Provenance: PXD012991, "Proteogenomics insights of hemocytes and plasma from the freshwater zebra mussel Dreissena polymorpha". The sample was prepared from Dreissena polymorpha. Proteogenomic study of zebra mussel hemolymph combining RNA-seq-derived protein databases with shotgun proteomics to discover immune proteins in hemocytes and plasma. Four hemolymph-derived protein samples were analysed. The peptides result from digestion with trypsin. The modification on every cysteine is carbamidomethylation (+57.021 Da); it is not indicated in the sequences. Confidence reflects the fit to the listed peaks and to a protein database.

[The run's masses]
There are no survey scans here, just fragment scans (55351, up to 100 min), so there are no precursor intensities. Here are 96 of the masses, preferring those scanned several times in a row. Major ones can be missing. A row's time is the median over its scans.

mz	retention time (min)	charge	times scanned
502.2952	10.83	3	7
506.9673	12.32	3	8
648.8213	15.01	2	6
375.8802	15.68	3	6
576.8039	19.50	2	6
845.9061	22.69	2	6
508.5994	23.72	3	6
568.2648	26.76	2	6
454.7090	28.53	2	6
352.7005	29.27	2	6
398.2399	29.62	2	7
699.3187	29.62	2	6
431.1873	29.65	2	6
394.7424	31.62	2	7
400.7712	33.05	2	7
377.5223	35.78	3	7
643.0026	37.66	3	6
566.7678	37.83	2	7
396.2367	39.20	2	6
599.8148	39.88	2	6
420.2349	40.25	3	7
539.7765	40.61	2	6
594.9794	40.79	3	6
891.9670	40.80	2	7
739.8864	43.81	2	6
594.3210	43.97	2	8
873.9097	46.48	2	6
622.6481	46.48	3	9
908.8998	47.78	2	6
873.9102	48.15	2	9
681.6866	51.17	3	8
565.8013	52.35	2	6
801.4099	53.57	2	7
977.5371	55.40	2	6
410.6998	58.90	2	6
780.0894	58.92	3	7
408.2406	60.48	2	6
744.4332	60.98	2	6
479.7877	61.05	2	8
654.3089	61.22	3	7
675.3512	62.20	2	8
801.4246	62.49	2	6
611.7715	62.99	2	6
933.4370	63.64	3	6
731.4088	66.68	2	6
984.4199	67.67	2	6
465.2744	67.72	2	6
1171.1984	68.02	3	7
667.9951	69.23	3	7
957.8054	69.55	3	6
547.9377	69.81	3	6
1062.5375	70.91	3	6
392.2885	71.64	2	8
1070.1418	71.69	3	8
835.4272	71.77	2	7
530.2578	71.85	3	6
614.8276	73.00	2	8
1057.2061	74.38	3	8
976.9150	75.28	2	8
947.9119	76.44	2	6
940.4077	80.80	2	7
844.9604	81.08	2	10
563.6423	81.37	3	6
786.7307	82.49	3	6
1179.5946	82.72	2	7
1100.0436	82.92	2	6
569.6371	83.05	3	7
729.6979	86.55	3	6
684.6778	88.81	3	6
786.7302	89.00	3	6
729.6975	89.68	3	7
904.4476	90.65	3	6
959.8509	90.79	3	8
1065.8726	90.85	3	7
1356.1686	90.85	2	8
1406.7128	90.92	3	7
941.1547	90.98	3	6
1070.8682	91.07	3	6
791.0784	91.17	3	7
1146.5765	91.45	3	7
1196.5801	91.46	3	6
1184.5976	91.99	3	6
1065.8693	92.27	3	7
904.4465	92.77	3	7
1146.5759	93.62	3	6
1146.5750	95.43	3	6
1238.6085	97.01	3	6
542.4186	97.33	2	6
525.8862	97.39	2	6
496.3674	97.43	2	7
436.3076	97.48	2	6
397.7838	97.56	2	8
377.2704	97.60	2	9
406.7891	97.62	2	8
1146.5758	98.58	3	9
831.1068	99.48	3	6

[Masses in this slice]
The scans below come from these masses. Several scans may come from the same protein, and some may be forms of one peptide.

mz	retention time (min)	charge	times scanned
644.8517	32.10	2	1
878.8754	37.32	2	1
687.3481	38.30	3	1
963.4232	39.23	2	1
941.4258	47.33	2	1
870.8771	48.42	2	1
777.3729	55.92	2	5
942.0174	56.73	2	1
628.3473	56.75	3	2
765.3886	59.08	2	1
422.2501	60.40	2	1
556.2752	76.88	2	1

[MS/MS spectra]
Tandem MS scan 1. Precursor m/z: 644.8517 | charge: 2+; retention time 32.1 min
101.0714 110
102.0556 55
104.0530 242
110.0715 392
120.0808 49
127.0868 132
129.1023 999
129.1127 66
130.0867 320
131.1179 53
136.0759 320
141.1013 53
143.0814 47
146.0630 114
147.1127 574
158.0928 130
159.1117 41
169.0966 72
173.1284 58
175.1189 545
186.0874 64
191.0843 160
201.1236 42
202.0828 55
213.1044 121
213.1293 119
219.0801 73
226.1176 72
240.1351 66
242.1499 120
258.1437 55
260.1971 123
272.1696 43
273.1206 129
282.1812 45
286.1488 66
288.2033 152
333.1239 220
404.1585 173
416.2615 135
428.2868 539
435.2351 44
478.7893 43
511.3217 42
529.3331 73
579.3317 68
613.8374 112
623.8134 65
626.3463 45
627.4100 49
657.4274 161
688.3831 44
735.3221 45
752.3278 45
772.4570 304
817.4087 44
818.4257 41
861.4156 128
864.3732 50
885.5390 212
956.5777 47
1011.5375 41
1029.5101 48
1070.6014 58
Putative IDs:
#1 MSNALDKTPAIK [0.99]
Protein: t-SNARE coiled-coil homology domain-containing protein (DPMN_160642, A0A9D4EN82)
Fragment annotation:
* 104.0530 = imm M
* 129.1023 = y1-18
* 130.0867 = y1-17
* 141.1013 = PA-28 internal
* 147.1127 = y1
* 158.0928 = NA-28 internal
* 169.0966 = PA internal
* 186.0874 = NA internal
* 191.0843 = a2
* 202.0828 = SN internal
* 219.0801 = b2
* 260.1971 = y2
* 273.1206 = SNA internal
* 282.1812 = PAI internal
* 333.1239 = b3
* 404.1585 = b4
* 428.2868 = y4
* 478.7893 = y9^2+
* 511.3217 = y5-18
* 529.3331 = y5
* 579.3317 = y11^2+
* 657.4274 = y6
* 772.4570 = y7
* 861.4156 = b8
* 885.5390 = y8
* 956.5777 = y9
* 1029.5101 = b10

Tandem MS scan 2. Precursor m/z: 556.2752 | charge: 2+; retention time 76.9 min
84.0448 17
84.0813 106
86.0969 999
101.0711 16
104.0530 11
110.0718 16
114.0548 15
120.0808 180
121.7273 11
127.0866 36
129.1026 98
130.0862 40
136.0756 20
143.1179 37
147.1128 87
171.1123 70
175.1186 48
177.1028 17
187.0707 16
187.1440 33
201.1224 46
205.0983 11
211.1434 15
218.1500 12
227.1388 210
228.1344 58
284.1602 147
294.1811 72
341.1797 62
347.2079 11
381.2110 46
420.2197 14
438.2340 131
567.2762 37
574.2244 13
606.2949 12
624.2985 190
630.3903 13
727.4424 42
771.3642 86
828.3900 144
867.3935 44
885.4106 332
Putative IDs:
#1 [Acetyl]-ALGGFGEGSFK [0.99]
Protein: t-SNARE coiled-coil homology domain-containing protein (DPMN_160642, A0A9D4EN82)
Fragment annotation:
* 84.0448 = imm E-18
* 84.0813 = imm K-17
* 86.0969 = imm L/I
* 114.0548 = b1
* 120.0808 = imm F
* 129.1026 = y1-18
* 130.0862 = y1-17
* 143.1179 = LG-28 internal
* 147.1128 = y1
* 171.1123 = LG internal
* 177.1028 = GF-28 internal
* 187.0707 = GE internal
* 205.0983 = GF internal
* 227.1388 = b2
* 228.1344 = LGG internal
* 284.1602 = b3
* 294.1811 = y2
* 341.1797 = b4
* 381.2110 = y3
* 420.2197 = y4-18
* 438.2340 = y4
* 567.2762 = y5
* 624.2985 = y6
* 771.3642 = y7
* 828.3900 = y8
* 867.3935 = y9-18
* 885.4106 = y9

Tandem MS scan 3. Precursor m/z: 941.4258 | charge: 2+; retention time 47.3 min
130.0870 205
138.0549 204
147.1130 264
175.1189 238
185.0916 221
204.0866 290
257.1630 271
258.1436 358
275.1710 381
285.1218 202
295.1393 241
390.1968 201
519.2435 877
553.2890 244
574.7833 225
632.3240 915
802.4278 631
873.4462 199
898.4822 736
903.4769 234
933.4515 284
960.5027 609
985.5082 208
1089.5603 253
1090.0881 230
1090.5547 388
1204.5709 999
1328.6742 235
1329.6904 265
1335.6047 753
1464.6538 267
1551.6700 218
Putative IDs:
#1 AGTTSEMDEGTGIIEDQK [0.99]
Protein: Peptidase C2 calpain domain-containing protein (DPMN_004149, A0A9D4MR41)
Fragment annotation:
* 130.0870 = y1-17
* 147.1130 = y1
* 257.1630 = y2-18
* 258.1436 = y2-17
* 275.1710 = y2
* 390.1968 = y3
* 519.2435 = y4
* 632.3240 = y5
* 802.4278 = y7
* 903.4769 = y8
* 960.5027 = y9
* 1204.5709 = y11
* 1335.6047 = y12
* 1464.6538 = y13
* 1551.6700 = y14

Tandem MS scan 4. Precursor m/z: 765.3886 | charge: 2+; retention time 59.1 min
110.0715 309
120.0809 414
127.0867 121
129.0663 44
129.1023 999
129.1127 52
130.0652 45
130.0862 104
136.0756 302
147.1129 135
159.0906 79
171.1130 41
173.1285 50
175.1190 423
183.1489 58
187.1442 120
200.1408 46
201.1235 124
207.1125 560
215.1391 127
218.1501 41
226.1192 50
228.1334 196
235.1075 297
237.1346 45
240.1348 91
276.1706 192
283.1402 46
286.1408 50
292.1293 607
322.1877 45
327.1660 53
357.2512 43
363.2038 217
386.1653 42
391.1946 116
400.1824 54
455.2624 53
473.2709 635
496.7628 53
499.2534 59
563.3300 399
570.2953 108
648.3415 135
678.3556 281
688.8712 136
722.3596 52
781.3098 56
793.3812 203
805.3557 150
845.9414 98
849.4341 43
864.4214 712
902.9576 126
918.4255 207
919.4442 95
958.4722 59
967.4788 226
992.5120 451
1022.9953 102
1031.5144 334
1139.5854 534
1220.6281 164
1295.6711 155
Putative IDs:
#1 AYGVFKADDGLAFR [0.99]
Protein: Thioredoxin peroxidase (DPMN_083120, A0A9D4BHY5)
Fragment annotation:
* 120.0809 = imm F
* 129.1127 = imm R
* 136.0756 = imm Y
* 171.1130 = GL internal
* 175.1190 = y1
* 200.1408 = KA internal
* 207.1125 = a2
* 235.1075 = b2
* 276.1706 = FK internal
* 286.1408 = DGL internal
* 292.1293 = b3
* 322.1877 = y2
* 363.2038 = a4
* 391.1946 = b4
* 496.7628 = y9^2+
* 563.3300 = y5
* 570.2953 = y10^2+
* 648.3415 = y12^2+
* 678.3556 = y6
* 793.3812 = y7
* 864.4214 = y8
* 992.5120 = y9
* 1139.5854 = y10
* 1295.6711 = y12

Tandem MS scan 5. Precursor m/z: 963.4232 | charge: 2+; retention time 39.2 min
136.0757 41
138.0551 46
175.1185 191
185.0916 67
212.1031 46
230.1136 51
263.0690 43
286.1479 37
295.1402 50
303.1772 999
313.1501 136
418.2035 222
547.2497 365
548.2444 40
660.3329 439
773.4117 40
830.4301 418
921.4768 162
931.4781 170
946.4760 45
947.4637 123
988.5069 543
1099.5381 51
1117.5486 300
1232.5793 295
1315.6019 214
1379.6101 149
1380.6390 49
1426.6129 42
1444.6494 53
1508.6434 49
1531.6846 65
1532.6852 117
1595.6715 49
Putative IDs: unassigned

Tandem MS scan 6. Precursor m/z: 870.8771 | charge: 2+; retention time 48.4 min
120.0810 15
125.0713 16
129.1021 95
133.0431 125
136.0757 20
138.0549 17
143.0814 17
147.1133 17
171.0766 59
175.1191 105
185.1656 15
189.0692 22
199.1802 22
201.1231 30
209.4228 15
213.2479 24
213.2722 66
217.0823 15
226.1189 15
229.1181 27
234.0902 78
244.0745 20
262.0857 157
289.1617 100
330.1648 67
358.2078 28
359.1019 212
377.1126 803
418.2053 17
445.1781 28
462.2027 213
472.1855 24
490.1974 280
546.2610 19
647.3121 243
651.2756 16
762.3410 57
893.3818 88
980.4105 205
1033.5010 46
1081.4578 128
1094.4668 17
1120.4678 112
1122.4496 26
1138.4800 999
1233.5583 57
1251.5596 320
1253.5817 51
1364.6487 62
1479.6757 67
Putative IDs:
#1 CTDLIGTSMDTQENR [0.99]
Protein: t-SNARE coiled-coil homology domain-containing protein (DPMN_160642, A0A9D4EN82)
Fragment annotation:
* 133.0431 = a1
* 175.1191 = y1
* 201.1231 = DL-28 internal
* 217.0823 = TD internal
* 229.1181 = DL internal
* 234.0902 = a2
* 244.0745 = b2-18
* 262.0857 = b2
* 289.1617 = y2
* 330.1648 = TDL internal
* 359.1019 = b3-18
* 377.1126 = b3
* 418.2053 = y3
* 462.2027 = a4
* 472.1855 = b4-18
* 490.1974 = b4
* 546.2610 = y4
* 647.3121 = y5
* 762.3410 = y6
* 893.3818 = y7
* 980.4105 = y8
* 1081.4578 = y9
* 1120.4678 = y10-18
* 1138.4800 = y10
* 1233.5583 = y11-18
* 1251.5596 = y11
* 1364.6487 = y12
* 1479.6757 = y13

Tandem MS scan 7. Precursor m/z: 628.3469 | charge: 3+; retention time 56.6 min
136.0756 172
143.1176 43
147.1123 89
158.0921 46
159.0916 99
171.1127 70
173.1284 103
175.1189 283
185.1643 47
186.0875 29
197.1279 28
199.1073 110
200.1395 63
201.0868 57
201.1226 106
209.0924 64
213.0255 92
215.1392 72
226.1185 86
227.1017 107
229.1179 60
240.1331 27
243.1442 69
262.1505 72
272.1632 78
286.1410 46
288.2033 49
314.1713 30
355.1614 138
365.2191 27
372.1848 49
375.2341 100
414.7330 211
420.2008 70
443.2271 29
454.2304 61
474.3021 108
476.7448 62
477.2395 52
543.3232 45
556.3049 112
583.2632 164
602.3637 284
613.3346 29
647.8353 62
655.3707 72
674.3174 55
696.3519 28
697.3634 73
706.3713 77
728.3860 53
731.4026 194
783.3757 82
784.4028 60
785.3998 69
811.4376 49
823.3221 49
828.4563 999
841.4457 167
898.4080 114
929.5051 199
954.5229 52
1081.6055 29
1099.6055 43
Putative IDs:
#1 NKEAIVEGLTPEQVISR [0.99]
Protein: t-SNARE coiled-coil homology domain-containing protein (DPMN_160642, A0A9D4EN82)
Fragment annotation:
* 143.1176 = GL-28 internal
* 158.0921 = y1-17
* 171.1127 = GL internal
* 173.1284 = IS-28 internal
* 175.1189 = y1
* 197.1279 = LT-18 internal
* 199.1073 = TP internal
* 201.0868 = EA internal
* 201.1226 = IS internal
* 209.0924 = PE-18 internal
* 215.1392 = LT internal
* 226.1185 = b2-17
* 227.1017 = PE internal
* 229.1179 = VE internal
* 243.1442 = b2
* 262.1505 = y2
* 286.1410 = VEG internal
* 314.1713 = EAI internal
* 355.1614 = b3-17
* 372.1848 = b3
* 375.2341 = y3
* 414.7330 = y7^2+
* 443.2271 = b4
* 454.2304 = PEQV internal
* 474.3021 = y4
* 556.3049 = b5
* 602.3637 = y5
* 655.3707 = b6
* 696.3519 = b13-18^2+
* 731.4026 = y6
* 811.4376 = b15^2+
* 828.4563 = y7
* 841.4457 = b8
* 929.5051 = y8
* 954.5229 = b9
* 1081.6055 = y10-18
* 1099.6055 = y10

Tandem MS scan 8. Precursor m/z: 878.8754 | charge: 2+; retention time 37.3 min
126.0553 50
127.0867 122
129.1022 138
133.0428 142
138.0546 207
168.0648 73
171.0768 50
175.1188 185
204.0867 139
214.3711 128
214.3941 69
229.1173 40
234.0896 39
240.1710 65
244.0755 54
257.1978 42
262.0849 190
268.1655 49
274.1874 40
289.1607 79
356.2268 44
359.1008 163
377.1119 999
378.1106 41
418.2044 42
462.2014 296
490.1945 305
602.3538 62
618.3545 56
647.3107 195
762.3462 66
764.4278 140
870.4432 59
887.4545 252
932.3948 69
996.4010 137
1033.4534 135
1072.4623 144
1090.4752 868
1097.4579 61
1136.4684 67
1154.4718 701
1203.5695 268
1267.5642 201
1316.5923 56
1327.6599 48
Compared with scan 6, the neutral mass is about 16.00 Da heavier. Shared peaks include that scan's b2, b3, b4, y1, y2, y3, y5 and y6. Moved by the same mass: that scan's y8 to 996.4010, y9 to 1097.4579, y10 to 1154.4718, y11 to 1267.5642.
Putative IDs:
#1 CTDLIGTSM[Oxidation]DTQENR [0.99]
Protein: t-SNARE coiled-coil homology domain-containing protein (DPMN_160642, A0A9D4EN82)
Fragment annotation:
* 133.0428 = a1
* 175.1188 = y1
* 229.1173 = DL internal
* 234.0896 = a2
* 244.0755 = b2-18
* 262.0849 = b2
* 289.1607 = y2
* 359.1008 = b3-18
* 377.1119 = b3
* 418.2044 = y3
* 462.2014 = a4
* 490.1945 = b4
* 647.3107 = y5
* 762.3462 = y6
* 996.4010 = y8
* 1033.4534 = y9-64
* 1090.4752 = y10-64
* 1097.4579 = y9
* 1136.4684 = y10-18
* 1154.4718 = y10
* 1267.5642 = y11

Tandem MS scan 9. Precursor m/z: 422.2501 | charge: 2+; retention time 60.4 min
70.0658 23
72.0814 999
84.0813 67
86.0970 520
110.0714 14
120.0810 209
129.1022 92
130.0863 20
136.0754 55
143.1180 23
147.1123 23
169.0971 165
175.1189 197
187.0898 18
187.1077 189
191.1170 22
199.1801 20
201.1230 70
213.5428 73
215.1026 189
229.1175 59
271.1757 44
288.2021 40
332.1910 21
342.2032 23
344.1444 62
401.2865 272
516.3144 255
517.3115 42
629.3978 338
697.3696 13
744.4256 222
Putative IDs:
#1 VDLDLIR [0.99]
Protein: t-SNARE coiled-coil homology domain-containing protein (DPMN_160642, A0A9D4EN82)
Fragment annotation:
* 72.0814 = imm V
* 86.0970 = imm L/I
* 175.1189 = y1
* 187.1077 = a2
* 201.1230 = DL-28 internal
* 215.1026 = b2
* 229.1175 = DL internal
* 271.1757 = y2-17
* 288.2021 = y2
* 342.2032 = LDL internal
* 344.1444 = DLD internal
* 401.2865 = y3
* 516.3144 = y4
* 629.3978 = y5
* 744.4256 = y6

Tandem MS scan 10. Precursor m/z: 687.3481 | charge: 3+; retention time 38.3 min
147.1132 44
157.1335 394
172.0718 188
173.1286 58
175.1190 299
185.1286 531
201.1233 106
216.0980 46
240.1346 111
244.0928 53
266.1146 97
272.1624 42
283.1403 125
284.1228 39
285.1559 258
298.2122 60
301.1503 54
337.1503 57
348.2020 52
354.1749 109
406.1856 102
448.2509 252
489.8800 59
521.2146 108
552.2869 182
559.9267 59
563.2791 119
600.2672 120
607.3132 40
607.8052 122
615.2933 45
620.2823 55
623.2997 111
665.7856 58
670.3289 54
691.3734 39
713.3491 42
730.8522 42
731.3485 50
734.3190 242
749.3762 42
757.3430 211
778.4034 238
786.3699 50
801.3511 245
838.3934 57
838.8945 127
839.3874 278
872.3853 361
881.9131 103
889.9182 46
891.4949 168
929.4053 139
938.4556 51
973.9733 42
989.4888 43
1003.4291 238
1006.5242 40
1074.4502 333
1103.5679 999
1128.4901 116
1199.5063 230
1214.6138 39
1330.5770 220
Putative IDs:
#1 IALSSQDNQPDLSKDTTAR [0.99]
Protein: Uncharacterized protein (DPMN_116476, A0A9D4QUS2)
Fragment annotation:
* 157.1335 = a2
* 173.1286 = LS-28 internal
* 175.1190 = y1
* 185.1286 = b2
* 201.1233 = LS internal
* 216.0980 = SQ internal
* 244.0928 = QD internal
* 272.1624 = ALS internal
* 298.2122 = b3
* 448.2509 = y4
* 552.2869 = y10^2+
* 563.2791 = y5
* 607.3132 = y11-18^2+
* 607.8052 = y11-17^2+
* 691.3734 = y6
* 730.8522 = y13^2+
* 731.3485 = y13^2+ M+1
* 749.3762 = b14^2+
* 778.4034 = y7
* 786.3699 = y14-17^2+
* 838.3934 = y15^2+
* 881.9131 = y16^2+
* 891.4949 = y8
* 938.4556 = y17^2+
* 973.9733 = y18^2+
* 989.4888 = y9-17
* 1006.5242 = y9
* 1103.5679 = y10
Likely interfering peptide: NGLTPLHMAAQGDHVDCAR, 3+, precursor 688.32. Ions: b2 172.0718, b3 285.1559, y3 406.1856, y4 521.2146, y5 620.2823, y6 757.3430, y10 1128.4901

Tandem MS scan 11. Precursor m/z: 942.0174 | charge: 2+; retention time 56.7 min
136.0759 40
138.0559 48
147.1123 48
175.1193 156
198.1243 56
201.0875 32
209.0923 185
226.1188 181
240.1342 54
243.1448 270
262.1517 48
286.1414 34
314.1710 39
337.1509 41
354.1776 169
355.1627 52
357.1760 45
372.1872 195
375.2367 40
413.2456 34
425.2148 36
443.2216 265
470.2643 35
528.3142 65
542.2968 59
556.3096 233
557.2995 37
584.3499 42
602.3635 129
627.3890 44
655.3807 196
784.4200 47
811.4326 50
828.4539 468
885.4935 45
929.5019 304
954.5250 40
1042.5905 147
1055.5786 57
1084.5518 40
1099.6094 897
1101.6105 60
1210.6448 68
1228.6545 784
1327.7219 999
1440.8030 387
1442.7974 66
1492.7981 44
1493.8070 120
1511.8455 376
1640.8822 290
Same neutral mass as scan 7, in a different charge state and at about the same time. The peaks in common include scan 7's b9, y1, y2, y3, y5, y7, y8 and y10.
Putative IDs:
#1 NKEAIVEGLTPEQVISR [0.99]
Protein: t-SNARE coiled-coil homology domain-containing protein (DPMN_160642, A0A9D4EN82)
Fragment annotation:
* 175.1193 = y1
* 201.0875 = EA internal
* 226.1188 = b2-17
* 243.1448 = b2
* 262.1517 = y2
* 286.1414 = VEG internal
* 314.1710 = EAI internal
* 354.1776 = b3-18
* 355.1627 = b3-17
* 357.1760 = EQV internal
* 372.1872 = b3
* 375.2367 = y3
* 425.2148 = b4-18
* 443.2216 = b4
* 470.2643 = EQVI internal
* 528.3142 = a5
* 556.3096 = b5
* 584.3499 = y5-18
* 602.3635 = y5
* 655.3807 = b6
* 784.4200 = b7
* 828.4539 = y7
* 929.5019 = y8
* 954.5250 = b9
* 1042.5905 = y9
* 1055.5786 = b10
* 1099.6094 = y10
* 1210.6448 = y11-18
* 1228.6545 = y11
* 1327.7219 = y12
* 1440.8030 = y13
* 1511.8455 = y14
* 1640.8822 = y15

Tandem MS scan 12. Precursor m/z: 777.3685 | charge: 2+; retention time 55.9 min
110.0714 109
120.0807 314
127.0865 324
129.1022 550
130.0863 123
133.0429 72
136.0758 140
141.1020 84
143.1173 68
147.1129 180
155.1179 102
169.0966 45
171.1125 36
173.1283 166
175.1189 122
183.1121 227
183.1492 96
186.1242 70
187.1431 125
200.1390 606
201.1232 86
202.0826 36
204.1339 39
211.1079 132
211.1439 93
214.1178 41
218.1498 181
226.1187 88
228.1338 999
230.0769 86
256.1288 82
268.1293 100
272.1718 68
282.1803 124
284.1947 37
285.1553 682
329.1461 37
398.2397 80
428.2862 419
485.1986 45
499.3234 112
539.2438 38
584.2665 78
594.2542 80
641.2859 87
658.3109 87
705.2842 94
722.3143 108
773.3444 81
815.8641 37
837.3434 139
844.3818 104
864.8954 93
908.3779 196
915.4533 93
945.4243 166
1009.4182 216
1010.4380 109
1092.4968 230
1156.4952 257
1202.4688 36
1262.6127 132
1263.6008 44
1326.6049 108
Putative IDs: unidentified

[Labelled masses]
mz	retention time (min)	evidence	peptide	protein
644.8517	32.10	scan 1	MSNALDKTPAIK	t-SNARE coiled-coil homology domain-containing protein (A0A9D4EN82)
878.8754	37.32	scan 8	CTDLIGTSM[Oxidation]DTQENR	t-SNARE coiled-coil homology domain-containing protein (A0A9D4EN82)
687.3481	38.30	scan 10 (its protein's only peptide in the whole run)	IALSSQDNQPDLSKDTTAR	Uncharacterized protein (A0A9D4QUS2) (rests on one peptide)
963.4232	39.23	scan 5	unassigned	-
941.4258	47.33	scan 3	AGTTSEMDEGTGIIEDQK	Peptidase C2 calpain domain-containing protein (A0A9D4MR41)
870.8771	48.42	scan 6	CTDLIGTSMDTQENR	t-SNARE coiled-coil homology domain-containing protein (A0A9D4EN82)
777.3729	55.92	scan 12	unassigned	-
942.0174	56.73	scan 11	NKEAIVEGLTPEQVISR	t-SNARE coiled-coil homology domain-containing protein (A0A9D4EN82)
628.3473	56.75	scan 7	NKEAIVEGLTPEQVISR	t-SNARE coiled-coil homology domain-containing protein (A0A9D4EN82)
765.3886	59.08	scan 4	AYGVFKADDGLAFR	Thioredoxin peroxidase (A0A9D4BHY5)
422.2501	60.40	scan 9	VDLDLIR	t-SNARE coiled-coil homology domain-containing protein (A0A9D4EN82)
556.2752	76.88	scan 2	[Acetyl]-ALGGFGEGSFK	t-SNARE coiled-coil homology domain-containing protein (A0A9D4EN82)

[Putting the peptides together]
- Scans 1, 2, 6, 7, 8, 9 and 11: 5 peptides of t-SNARE coiled-coil homology domain-containing protein (DPMN_160642, A0A9D4EN82). These scans cover residues 2-12, 19-35, 50-64, 88-99 and 167-173 of its 267 residues.